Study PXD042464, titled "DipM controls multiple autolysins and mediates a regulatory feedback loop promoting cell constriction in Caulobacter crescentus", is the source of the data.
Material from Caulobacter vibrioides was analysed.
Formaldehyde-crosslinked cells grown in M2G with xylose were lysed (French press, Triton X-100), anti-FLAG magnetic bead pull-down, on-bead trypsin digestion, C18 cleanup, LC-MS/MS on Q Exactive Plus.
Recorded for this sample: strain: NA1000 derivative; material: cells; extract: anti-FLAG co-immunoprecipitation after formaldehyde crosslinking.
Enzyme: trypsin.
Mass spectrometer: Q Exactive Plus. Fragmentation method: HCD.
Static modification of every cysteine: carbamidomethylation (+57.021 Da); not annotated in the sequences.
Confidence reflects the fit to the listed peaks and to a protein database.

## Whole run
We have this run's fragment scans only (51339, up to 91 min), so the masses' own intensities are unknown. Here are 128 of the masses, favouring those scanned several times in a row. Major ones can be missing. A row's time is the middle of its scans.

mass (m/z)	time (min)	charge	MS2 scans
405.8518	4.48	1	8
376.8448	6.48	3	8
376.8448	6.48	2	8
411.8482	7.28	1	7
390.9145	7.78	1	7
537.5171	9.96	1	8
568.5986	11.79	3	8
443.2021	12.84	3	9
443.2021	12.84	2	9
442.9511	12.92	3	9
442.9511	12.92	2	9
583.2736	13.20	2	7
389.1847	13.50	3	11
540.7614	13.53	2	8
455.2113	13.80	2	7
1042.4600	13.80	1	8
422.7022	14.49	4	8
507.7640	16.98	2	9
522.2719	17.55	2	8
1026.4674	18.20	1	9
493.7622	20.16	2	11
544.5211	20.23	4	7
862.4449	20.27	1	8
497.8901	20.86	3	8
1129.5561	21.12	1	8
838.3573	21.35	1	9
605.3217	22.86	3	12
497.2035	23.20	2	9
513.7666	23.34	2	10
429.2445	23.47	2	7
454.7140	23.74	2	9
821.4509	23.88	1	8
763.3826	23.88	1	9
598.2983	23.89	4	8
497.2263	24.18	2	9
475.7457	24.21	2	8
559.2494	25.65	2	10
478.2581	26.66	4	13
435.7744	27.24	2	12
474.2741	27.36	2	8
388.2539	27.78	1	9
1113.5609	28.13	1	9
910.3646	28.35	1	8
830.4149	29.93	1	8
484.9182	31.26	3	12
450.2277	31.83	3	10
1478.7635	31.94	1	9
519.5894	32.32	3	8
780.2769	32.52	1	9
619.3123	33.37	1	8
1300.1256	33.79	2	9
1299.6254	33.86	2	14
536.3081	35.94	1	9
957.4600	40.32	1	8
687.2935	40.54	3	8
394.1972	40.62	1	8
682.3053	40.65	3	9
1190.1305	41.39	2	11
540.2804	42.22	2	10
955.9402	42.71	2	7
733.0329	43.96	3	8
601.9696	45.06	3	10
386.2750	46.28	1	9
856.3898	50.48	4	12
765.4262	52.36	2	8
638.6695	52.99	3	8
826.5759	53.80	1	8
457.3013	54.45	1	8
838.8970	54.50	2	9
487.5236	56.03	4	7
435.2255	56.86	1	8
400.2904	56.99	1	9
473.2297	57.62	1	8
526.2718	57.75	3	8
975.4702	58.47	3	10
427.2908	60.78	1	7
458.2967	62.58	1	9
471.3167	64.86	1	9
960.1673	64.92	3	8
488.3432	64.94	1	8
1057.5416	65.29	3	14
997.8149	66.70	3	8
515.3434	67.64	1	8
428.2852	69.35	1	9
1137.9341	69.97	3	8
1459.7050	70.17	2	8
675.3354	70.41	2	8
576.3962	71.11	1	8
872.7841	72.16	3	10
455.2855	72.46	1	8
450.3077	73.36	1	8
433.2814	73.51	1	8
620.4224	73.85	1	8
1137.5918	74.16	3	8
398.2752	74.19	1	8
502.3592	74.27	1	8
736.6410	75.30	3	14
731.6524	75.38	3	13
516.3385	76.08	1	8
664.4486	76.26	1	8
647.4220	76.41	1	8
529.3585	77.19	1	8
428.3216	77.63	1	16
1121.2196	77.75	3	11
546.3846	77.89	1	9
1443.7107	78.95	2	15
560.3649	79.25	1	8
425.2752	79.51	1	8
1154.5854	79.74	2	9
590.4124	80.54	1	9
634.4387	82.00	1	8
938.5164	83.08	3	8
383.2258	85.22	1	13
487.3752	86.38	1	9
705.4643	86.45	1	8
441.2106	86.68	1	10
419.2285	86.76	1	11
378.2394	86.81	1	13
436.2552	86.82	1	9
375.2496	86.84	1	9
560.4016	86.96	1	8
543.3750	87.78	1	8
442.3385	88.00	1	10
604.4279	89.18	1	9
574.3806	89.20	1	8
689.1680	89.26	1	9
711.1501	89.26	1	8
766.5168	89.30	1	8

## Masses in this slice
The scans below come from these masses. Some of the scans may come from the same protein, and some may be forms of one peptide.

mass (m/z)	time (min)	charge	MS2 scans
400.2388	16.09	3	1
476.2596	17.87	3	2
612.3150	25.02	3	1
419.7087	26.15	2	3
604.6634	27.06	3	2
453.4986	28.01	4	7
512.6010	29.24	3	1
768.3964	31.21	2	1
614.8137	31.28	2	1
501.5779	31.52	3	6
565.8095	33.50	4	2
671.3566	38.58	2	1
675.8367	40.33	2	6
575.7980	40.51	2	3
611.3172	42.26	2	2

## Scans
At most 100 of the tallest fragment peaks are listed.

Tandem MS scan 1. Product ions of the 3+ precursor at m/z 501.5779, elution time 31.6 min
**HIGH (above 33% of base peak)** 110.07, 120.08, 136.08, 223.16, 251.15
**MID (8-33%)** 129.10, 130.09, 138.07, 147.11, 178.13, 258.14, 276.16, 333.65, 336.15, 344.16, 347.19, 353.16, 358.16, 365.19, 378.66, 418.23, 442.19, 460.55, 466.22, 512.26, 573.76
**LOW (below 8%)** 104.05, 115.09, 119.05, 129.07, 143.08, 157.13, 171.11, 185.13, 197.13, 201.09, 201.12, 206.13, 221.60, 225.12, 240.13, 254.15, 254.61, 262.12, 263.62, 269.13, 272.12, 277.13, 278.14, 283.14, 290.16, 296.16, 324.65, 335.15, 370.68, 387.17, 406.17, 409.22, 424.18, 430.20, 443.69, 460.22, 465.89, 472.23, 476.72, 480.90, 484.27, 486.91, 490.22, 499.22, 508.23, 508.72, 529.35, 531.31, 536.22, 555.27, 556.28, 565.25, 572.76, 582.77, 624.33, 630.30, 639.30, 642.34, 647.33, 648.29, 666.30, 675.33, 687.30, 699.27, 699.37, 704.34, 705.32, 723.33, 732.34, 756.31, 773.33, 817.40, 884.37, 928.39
Candidates: unknown

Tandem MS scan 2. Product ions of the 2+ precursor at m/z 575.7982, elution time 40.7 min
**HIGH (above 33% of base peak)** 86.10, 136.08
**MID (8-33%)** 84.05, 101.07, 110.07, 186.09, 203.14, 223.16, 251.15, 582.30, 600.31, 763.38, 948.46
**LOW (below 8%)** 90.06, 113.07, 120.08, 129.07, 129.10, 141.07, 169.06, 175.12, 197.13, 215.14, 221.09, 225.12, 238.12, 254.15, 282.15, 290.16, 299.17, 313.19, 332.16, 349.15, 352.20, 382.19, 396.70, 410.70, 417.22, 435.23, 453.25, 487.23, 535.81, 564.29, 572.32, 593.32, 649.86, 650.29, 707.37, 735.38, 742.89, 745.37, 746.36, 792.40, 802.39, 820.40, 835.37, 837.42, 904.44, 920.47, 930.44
Candidates:
* HITTFYGQLA - high
Protein: Soluble lytic murein transglycosylase SdpA (sdpA, A0A0H3C7P1)
Fragment matches: {"84.05": "immonium Q-NH3", "86.10": "immonium L/I", "90.06": "y1", "101.07": "immonium Q", "110.07": "immonium H", "120.08": "immonium F", "136.08": "immonium Y", "186.09": "internal GQ", "197.13": "internal IT-H2O", "203.14": "y2", "215.14": "internal IT", "221.09": "internal YG", "223.16": "a2", "251.15": "b2", "299.17": "internal GQL", "313.19": "y3-H2O", "349.15": "internal YGQ", "352.20": "b3", "382.19": "b6++", "410.70": "b7++", "435.23": "b4-H2O", "453.25": "b4", "572.32": "a5", "582.30": "b5-H2O", "600.31": "b5", "735.38": "a6", "745.37": "b6-H2O", "763.38": "b6", "792.40": "a7", "802.39": "b7-H2O", "820.40": "b7", "920.47": "a8", "948.46": "b8"}

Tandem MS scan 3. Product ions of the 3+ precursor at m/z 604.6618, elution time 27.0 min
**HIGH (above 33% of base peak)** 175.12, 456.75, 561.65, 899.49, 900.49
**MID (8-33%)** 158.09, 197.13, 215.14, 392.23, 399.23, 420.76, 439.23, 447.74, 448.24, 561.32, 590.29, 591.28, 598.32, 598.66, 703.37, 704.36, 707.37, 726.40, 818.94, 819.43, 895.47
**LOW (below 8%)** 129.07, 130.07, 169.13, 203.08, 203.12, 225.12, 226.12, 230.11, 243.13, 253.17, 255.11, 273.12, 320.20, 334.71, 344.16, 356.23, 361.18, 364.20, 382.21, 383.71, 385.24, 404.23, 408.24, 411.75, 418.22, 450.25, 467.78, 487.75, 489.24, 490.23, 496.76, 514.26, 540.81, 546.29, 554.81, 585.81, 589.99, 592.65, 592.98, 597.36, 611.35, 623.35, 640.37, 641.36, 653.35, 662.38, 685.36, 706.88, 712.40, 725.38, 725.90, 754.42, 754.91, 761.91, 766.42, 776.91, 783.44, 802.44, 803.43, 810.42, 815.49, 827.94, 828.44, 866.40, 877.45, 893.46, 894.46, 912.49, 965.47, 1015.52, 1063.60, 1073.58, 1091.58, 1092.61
Candidates:
* EIRLERDPVITQADR selected as M+1 - medium
* EIRLERDPVITQ(+0.98)ADR - very low
Protein: Soluble lytic murein transglycosylase SdpA (sdpA, A0A0H3C7P1)
Fragment matches (top candidate): {"158.09": "y1-NH3", "169.13": "internal PV-CO", "175.12": "y1", "197.13": "internal PV", "215.14": "a2", "225.12": "b2-H2O", "230.11": "internal TQ", "243.13": "b2", "273.12": "y2-NH3", "344.16": "y3-NH3", "361.18": "y3", "382.21": "b3-NH3", "399.23": "b3", "447.74": "b7-H2O++", "448.24": "b7-NH3++", "450.25": "y8++", "456.75": "b7++", "489.24": "y4", "496.76": "b8-NH3++", "514.26": "internal LERD", "546.29": "b9-NH3++", "554.81": "b9++", "561.32": "y14+++", "561.65": "y14+++ isotope", "585.81": "y10++", "590.29": "y5", "598.32": "precursor-H2O+++", "598.66": "precursor-NH3+++", "611.35": "b10++", "623.35": "b5-H2O", "641.36": "b5", "685.36": "y6-H2O", "703.37": "y6", "706.88": "y12++", "802.44": "y7", "810.42": "b14-NH3++", "818.94": "b14++", "819.43": "b14++ isotope", "895.47": "b7-NH3", "899.49": "y8", "912.49": "b7", "1091.58": "b9-NH3"}

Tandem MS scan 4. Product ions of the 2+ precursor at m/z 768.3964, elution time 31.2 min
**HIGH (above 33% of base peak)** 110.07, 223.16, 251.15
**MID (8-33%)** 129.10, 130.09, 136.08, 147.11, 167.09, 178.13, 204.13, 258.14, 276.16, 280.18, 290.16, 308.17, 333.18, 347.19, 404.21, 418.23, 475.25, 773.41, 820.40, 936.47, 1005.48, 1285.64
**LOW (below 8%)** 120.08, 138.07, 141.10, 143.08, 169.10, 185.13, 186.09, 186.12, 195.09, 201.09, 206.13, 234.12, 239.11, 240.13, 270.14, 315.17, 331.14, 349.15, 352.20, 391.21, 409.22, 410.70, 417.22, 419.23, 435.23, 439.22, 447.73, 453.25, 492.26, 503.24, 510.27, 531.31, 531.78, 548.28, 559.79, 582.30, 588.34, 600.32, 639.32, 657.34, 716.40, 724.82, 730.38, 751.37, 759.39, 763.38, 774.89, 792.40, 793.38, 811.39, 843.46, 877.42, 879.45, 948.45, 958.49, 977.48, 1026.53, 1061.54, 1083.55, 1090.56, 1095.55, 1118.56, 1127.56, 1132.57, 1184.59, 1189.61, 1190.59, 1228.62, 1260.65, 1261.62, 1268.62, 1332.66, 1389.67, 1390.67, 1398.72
Candidates: no confident match

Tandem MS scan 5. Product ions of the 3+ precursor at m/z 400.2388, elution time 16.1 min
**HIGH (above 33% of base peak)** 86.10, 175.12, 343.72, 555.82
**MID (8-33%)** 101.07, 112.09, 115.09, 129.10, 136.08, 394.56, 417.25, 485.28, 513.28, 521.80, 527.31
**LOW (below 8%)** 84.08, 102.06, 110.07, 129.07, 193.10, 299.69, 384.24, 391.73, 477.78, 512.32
Candidates:
* AGVREIRLER - high
Protein: Soluble lytic murein transglycosylase SdpA (sdpA, A0A0H3C7P1)
Fragment matches: {"86.10": "immonium L/I", "101.07": "a2", "102.06": "immonium E", "112.09": "immonium R-NH3", "129.07": "b2", "175.12": "y1", "343.72": "y5++", "384.24": "b4", "391.73": "b7++", "394.56": "precursor-NH3+++", "417.25": "y3", "477.78": "y7-NH3++", "485.28": "a5", "513.28": "b5", "527.31": "y8-NH3++", "555.82": "y9-NH3++"}

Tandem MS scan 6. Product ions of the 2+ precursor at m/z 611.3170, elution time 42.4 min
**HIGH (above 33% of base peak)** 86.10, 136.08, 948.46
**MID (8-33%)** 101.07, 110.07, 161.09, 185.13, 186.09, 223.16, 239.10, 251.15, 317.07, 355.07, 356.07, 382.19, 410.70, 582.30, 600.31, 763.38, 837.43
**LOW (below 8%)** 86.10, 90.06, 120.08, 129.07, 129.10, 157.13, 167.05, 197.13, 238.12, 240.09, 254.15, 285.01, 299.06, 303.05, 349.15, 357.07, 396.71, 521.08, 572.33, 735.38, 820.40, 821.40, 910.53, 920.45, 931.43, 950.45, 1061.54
Relative to scan 2, this peptide measures about 71.04 Da heavier. Shared peaks include that scan's b2, b5, b6, b6++, b7, b7++, b8 and y1.
Candidates:
* HITTFYGQLAA - high
Protein: Soluble lytic murein transglycosylase SdpA (sdpA, A0A0H3C7P1)
Fragment matches: {"86.10": "immonium L/I", "90.06": "y1", "101.07": "immonium Q", "110.07": "immonium H", "120.08": "immonium F", "136.08": "immonium Y", "157.13": "internal LA-CO", "161.09": "y2", "185.13": "internal LA", "186.09": "internal GQ", "223.16": "a2", "251.15": "b2", "349.15": "internal YGQ", "382.19": "b6++", "410.70": "b7++", "582.30": "b5-H2O", "600.31": "b5", "735.38": "a6", "763.38": "b6", "820.40": "b7", "821.40": "b7 isotope", "931.43": "b8-NH3", "948.46": "b8", "1061.54": "b9"}

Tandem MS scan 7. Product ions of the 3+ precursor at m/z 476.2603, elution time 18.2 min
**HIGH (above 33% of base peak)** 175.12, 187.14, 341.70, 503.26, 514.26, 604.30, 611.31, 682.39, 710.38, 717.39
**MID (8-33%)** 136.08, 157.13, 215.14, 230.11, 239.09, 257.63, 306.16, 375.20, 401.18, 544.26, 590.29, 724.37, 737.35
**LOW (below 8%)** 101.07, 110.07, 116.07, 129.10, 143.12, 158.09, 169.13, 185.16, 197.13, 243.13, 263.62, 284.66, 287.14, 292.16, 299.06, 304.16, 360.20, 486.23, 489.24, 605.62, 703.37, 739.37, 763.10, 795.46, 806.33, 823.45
Candidates: no confident match

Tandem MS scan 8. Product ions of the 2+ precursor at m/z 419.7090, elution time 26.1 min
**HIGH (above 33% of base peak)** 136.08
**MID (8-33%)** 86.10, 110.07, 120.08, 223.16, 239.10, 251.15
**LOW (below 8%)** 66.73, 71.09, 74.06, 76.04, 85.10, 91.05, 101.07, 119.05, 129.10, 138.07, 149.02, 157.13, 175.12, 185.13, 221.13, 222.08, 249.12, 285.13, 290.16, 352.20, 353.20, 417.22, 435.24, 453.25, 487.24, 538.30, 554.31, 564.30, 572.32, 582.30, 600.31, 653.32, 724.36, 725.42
Compared with scan 2, the neutral mass is about 312.18 Da lighter. The peaks in common include that scan's b2, b3, b4 and b5.
Candidates:
* HITTFYG - fairly high
Protein: Soluble lytic murein transglycosylase SdpA (sdpA, A0A0H3C7P1)
Fragment matches: {"74.06": "immonium T", "76.04": "y1", "86.10": "immonium L/I", "110.07": "immonium H", "120.08": "immonium F", "136.08": "immonium Y", "221.13": "internal TF-CO", "223.16": "a2", "239.10": "y2", "249.12": "internal TF", "251.15": "b2", "352.20": "b3", "435.24": "b4-H2O", "453.25": "b4", "572.32": "a5", "582.30": "b5-H2O", "600.31": "b5"}

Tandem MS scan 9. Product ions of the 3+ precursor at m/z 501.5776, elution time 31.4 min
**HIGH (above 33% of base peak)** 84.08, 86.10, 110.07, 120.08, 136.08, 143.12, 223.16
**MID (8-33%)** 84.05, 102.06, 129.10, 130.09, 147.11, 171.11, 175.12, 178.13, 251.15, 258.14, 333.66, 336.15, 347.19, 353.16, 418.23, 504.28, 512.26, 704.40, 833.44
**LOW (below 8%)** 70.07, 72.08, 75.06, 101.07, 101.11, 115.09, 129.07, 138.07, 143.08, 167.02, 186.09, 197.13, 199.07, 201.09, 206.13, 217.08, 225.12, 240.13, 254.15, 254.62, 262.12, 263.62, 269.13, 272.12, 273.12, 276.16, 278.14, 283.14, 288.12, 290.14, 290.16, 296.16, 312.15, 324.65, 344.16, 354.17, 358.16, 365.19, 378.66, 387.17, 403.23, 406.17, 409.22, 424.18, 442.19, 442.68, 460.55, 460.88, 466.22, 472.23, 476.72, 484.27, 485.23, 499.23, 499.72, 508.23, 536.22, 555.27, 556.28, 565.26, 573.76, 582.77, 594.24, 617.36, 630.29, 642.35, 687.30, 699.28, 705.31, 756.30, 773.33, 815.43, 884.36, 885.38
Candidates: no peptide assigned

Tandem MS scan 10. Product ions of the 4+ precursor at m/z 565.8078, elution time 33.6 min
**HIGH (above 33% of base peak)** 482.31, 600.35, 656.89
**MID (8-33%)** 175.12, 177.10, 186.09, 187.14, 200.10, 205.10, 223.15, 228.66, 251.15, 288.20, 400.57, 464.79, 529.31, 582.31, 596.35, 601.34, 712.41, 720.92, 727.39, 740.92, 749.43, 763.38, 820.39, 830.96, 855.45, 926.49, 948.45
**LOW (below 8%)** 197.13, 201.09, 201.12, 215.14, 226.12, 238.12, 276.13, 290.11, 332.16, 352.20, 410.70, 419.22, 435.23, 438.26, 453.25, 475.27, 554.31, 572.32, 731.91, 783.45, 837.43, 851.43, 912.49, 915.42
Compared with scan 6, this peptide measures about 1038.58 Da heavier. The peaks in common include scan 6's b2, b6, b7++ and b8.
Candidates:
* HITTFYGQLAAEKAGVREIR - fairly high
Protein: Soluble lytic murein transglycosylase SdpA (sdpA, A0A0H3C7P1)
Fragment matches: {"175.12": "y1", "186.09": "internal GQ", "187.14": "internal IT-CO", "197.13": "internal IT-H2O", "201.09": "internal AE", "215.14": "internal IT", "223.15": "a2", "251.15": "b2", "288.20": "y2", "352.20": "b3", "400.57": "y11+++", "410.70": "b7++", "435.23": "b4-H2O", "438.26": "y12+++", "453.25": "b4", "464.79": "y8++", "529.31": "y9++", "554.31": "y15+++", "582.31": "b5-H2O", "600.35": "y11++", "656.89": "y12++", "712.41": "y6-NH3", "720.92": "y13++", "740.92": "y14-NH3++", "749.43": "y14++", "763.38": "b6", "783.45": "y7-NH3", "830.96": "y15++", "948.45": "b8"}

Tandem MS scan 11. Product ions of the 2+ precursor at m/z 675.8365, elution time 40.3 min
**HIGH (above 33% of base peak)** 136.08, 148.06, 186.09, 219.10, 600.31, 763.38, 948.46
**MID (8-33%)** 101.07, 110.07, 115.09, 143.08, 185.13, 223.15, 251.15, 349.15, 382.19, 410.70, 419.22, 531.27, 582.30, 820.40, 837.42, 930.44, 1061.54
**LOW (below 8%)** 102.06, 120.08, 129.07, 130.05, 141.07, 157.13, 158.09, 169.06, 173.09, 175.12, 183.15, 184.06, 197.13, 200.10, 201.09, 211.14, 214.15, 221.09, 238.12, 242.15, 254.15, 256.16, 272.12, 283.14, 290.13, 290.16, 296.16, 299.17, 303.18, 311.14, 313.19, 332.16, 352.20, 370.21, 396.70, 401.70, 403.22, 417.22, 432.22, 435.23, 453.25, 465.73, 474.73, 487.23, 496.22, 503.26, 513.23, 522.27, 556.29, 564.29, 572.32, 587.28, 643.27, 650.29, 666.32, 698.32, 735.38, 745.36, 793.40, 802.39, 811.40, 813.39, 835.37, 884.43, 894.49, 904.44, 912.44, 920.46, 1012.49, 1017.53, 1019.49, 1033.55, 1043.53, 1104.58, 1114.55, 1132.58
Compared with scan 6, this peptide measures about 129.04 Da heavier. Shared peaks include that scan's b2, b5, b6, b6++, b7, b7++, b8 and b9. Shifted by that mass: scan 6's y1 to 219.10 (y2 here), y2 to 290.13 (y3 here).
Candidates:
* HITTFYGQLAAE - high
Protein: Soluble lytic murein transglycosylase SdpA (sdpA, A0A0H3C7P1)
Fragment matches: {"101.07": "immonium Q", "102.06": "immonium E", "110.07": "immonium H", "115.09": "internal AA-CO", "120.08": "immonium F", "130.05": "y1-H2O", "136.08": "immonium Y", "143.08": "internal AA", "148.06": "y1", "157.13": "internal LA-CO", "158.09": "internal GQ-CO", "185.13": "internal LA", "186.09": "internal GQ", "201.09": "y2-H2O", "214.15": "internal QL-CO", "219.10": "y2", "221.09": "internal YG", "223.15": "a2", "242.15": "internal QL", "251.15": "b2", "256.16": "internal LAA", "272.12": "y3-H2O", "283.14": "internal FY-CO", "290.13": "y3", "299.17": "internal GQL", "311.14": "internal FY", "313.19": "internal QLA", "349.15": "internal YGQ", "352.20": "b3", "370.21": "internal GQLA", "382.19": "b6++", "401.70": "b7-H2O++", "403.22": "y4", "410.70": "b7++", "435.23": "b4-H2O", "453.25": "b4", "465.73": "b8-H2O++", "474.73": "b8++", "496.22": "internal FYGQ", "513.23": "internal TTFY", "522.27": "b9-H2O++", "531.27": "y5", "572.32": "a5", "582.30": "b5-H2O", "600.31": "b5", "735.38": "a6", "745.36": "b6-H2O", "763.38": "b6", "802.39": "b7-H2O", "820.40": "b7", "920.46": "a8", "930.44": "b8-H2O", "948.46": "b8", "1033.55": "a9", "1043.53": "b9-H2O", "1061.54": "b9", "1104.58": "a10", "1132.58": "b10"}

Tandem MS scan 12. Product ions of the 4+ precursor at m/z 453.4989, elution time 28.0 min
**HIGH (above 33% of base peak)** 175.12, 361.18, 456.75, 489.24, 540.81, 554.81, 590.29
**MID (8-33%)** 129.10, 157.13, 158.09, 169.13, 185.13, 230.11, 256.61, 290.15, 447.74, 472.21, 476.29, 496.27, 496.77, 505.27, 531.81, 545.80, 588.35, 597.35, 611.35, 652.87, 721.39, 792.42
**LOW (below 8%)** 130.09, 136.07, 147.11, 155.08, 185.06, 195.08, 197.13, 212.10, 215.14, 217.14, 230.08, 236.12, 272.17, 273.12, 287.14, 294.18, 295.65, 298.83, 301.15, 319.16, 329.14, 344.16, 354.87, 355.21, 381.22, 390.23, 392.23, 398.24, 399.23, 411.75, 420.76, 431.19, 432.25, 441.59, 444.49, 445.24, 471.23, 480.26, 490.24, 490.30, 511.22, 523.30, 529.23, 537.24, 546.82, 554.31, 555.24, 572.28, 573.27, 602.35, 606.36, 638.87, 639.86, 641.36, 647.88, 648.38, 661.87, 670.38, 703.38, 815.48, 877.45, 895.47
Candidates:
* EIRLERDPVITQADR - high
Protein: Soluble lytic murein transglycosylase SdpA (sdpA, A0A0H3C7P1)
Fragment matches: {"158.09": "y1-NH3", "169.13": "internal PV-CO", "175.12": "y1", "197.13": "internal PV", "212.10": "internal TQ-H2O", "215.14": "a2", "230.11": "internal TQ", "236.12": "y4-H2O++", "273.12": "y2-NH3", "287.14": "y5-NH3++", "290.15": "y2", "295.65": "y5++", "301.15": "internal TQA", "344.16": "y3-NH3", "361.18": "y3", "381.22": "b3-H2O", "390.23": "b6-H2O++", "399.23": "b3", "441.59": "b11+++", "447.74": "b7-H2O++", "456.75": "b7++", "471.23": "y4-H2O", "472.21": "y4-NH3", "489.24": "y4", "496.27": "b8-H2O++", "496.77": "b8-NH3++", "505.27": "b8++", "545.80": "b9-H2O++", "554.81": "b9++", "572.28": "y5-H2O", "573.27": "y5-NH3", "590.29": "y5", "602.35": "b10-H2O++", "611.35": "b10++", "641.36": "b5", "652.87": "b11-H2O++", "661.87": "b11++", "703.38": "y6", "895.47": "b7-NH3"}

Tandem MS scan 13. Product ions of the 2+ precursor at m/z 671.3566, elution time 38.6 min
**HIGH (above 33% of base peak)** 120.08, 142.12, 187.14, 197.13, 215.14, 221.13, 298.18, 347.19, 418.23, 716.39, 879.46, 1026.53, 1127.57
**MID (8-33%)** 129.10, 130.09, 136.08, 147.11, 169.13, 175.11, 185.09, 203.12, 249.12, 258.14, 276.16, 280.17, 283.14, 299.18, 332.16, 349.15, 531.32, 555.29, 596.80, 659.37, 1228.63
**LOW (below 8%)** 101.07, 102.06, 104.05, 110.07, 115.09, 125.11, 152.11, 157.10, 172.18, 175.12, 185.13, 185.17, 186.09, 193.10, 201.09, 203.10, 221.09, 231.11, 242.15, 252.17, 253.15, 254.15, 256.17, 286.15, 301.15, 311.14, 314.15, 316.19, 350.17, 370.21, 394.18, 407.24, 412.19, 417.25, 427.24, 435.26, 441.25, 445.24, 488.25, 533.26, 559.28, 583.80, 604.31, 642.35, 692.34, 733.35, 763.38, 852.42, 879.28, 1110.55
Candidates:
* ITTFYGQLAAEK - high
Protein: Soluble lytic murein transglycosylase SdpA (sdpA, A0A0H3C7P1)
Fragment matches: {"101.07": "immonium Q", "102.06": "immonium E", "120.08": "immonium F", "129.10": "y1-H2O", "130.09": "y1-NH3", "136.08": "immonium Y", "147.11": "y1", "175.11": "internal TT-CO", "185.09": "internal TT-H2O", "185.13": "internal LA", "186.09": "internal GQ", "187.14": "a2", "193.10": "internal YG-CO", "197.13": "b2-H2O", "201.09": "internal AE", "203.10": "internal TT", "215.14": "b2", "221.09": "internal YG", "221.13": "internal TF-CO", "231.11": "internal TF-H2O", "242.15": "internal QL", "249.12": "internal TF", "256.17": "internal LAA", "258.14": "y2-H2O", "276.16": "y2", "283.14": "internal FY-CO", "298.18": "b3-H2O", "311.14": "internal FY", "316.19": "b3", "332.16": "internal TTF-H2O", "347.19": "y3", "349.15": "internal YGQ", "350.17": "internal TTF", "370.21": "internal GQLA", "394.18": "internal TFY-H2O", "412.19": "internal TFY", "418.23": "y4", "445.24": "b4-H2O", "531.32": "y5", "555.29": "y10-H2O++", "642.35": "y6-NH3", "659.37": "y6", "716.39": "y7", "879.46": "y8", "1026.53": "y9", "1110.55": "y10-NH3", "1127.57": "y10", "1228.63": "y11"}

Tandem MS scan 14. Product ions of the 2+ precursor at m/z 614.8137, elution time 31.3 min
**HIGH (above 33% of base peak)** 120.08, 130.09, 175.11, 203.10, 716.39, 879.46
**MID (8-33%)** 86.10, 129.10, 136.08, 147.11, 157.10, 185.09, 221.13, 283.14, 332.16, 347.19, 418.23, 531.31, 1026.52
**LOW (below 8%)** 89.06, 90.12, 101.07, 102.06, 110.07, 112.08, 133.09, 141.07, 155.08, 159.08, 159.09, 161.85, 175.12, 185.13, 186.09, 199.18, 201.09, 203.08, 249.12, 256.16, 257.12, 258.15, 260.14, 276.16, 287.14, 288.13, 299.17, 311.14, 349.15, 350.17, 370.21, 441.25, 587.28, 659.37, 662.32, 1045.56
Relative to scan 13, the neutral mass is about 113.09 Da lighter. Recurring here: that scan's y2, y3, y4, y5, y6, y7, y8 and y9. Moved by the same mass: that scan's b3 to 203.10 (b2 here).
Candidates:
* TTFYGQLAAEK - high
Protein: Soluble lytic murein transglycosylase SdpA (sdpA, A0A0H3C7P1)
Fragment matches: {"86.10": "immonium L/I", "101.07": "immonium Q", "102.06": "immonium E", "120.08": "immonium F", "129.10": "y1-H2O", "130.09": "y1-NH3", "136.08": "immonium Y", "147.11": "y1", "175.11": "a2", "185.09": "b2-H2O", "185.13": "internal LA", "186.09": "internal GQ", "201.09": "internal AE", "203.10": "b2", "221.13": "internal TF-CO", "249.12": "internal TF", "256.16": "internal LAA", "258.15": "y2-H2O", "276.16": "y2", "283.14": "internal FY-CO", "299.17": "internal GQL", "311.14": "internal FY", "332.16": "b3-H2O", "347.19": "y3", "349.15": "internal YGQ", "350.17": "b3", "370.21": "internal GQLA", "418.23": "y4", "531.31": "y5", "659.37": "y6", "716.39": "y7", "879.46": "y8", "1026.52": "y9"}

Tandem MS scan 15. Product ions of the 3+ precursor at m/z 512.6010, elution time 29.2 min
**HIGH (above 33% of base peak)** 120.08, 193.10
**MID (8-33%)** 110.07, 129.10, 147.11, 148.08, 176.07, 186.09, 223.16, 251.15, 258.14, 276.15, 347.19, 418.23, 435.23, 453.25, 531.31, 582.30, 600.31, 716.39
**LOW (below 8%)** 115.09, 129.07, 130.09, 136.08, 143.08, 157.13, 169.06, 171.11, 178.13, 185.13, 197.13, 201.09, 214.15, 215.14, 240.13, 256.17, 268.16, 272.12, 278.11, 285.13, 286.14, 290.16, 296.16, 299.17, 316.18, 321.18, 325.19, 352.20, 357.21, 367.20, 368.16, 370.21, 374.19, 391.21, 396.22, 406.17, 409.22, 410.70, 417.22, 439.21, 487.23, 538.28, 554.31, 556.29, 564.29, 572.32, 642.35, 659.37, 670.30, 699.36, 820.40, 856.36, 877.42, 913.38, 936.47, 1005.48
Candidates: no peptide assigned

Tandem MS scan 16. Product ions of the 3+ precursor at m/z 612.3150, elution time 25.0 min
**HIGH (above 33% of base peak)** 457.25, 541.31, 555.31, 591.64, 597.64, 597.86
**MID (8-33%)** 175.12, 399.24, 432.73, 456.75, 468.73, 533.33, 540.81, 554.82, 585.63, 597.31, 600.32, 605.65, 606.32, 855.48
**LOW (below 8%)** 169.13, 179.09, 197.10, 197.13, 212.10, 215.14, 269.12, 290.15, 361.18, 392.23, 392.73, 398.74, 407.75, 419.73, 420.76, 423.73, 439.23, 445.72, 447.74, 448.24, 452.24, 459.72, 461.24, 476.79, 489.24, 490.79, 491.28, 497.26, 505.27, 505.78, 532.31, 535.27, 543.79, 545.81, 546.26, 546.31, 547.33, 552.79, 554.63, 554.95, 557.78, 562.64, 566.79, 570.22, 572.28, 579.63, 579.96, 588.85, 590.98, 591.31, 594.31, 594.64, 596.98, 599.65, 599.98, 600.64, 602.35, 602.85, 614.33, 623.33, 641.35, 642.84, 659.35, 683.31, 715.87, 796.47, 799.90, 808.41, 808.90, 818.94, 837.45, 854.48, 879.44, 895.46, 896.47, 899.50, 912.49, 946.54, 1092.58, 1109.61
Candidates:
* EIRLERDPVITQADR plus an aluminium ion in place of three protons (+23.958 Da), site not determined - low
Protein: Soluble lytic murein transglycosylase SdpA (sdpA, A0A0H3C7P1), if the peptide is right
Fragment matches: {"175.12": "y1", "215.14": "a2", "290.15": "y2", "361.18": "y3", "399.24": "b3", "459.72": "b7-H2O++", "468.73": "b7++", "489.24": "y4", "557.78": "b9-H2O++", "566.79": "b9++", "572.28": "y5-H2O", "606.32": "precursor-H2O+++", "614.33": "b10-H2O++", "623.33": "b10++", "899.50": "y8"}

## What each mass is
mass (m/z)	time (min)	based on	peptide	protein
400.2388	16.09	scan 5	AGVREIRLER	sdpA
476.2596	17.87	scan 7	unassigned	-
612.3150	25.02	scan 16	EIRLERDPVITQADR with an aluminium ion in place of three protons (+23.958 Da); the site is not settled (only a guess)	sdpA, if the peptide is right
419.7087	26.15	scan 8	HITTFYG	sdpA
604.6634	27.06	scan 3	EIRLERDPVITQADR selected as M+1 (uncertain)	sdpA
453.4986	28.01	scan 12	EIRLERDPVITQADR	sdpA
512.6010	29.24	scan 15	unassigned	-
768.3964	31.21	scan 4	unassigned	-
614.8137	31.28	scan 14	TTFYGQLAAEK	sdpA
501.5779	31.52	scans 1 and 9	unassigned	-
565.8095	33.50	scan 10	HITTFYGQLAAEKAGVREIR	sdpA
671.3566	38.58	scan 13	ITTFYGQLAAEK	sdpA
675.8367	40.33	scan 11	HITTFYGQLAAE	sdpA
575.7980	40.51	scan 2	HITTFYGQLA	sdpA
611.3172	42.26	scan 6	HITTFYGQLAA	sdpA

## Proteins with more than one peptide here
- Scans 2, 3, 5, 6, 8, 10, 11, 12, 13 and 14: 9 peptides of Soluble lytic murein transglycosylase SdpA (sdpA, A0A0H3C7P1). These scans cover residues 406-437 of its 699 residues. Scan 16 may belong here too.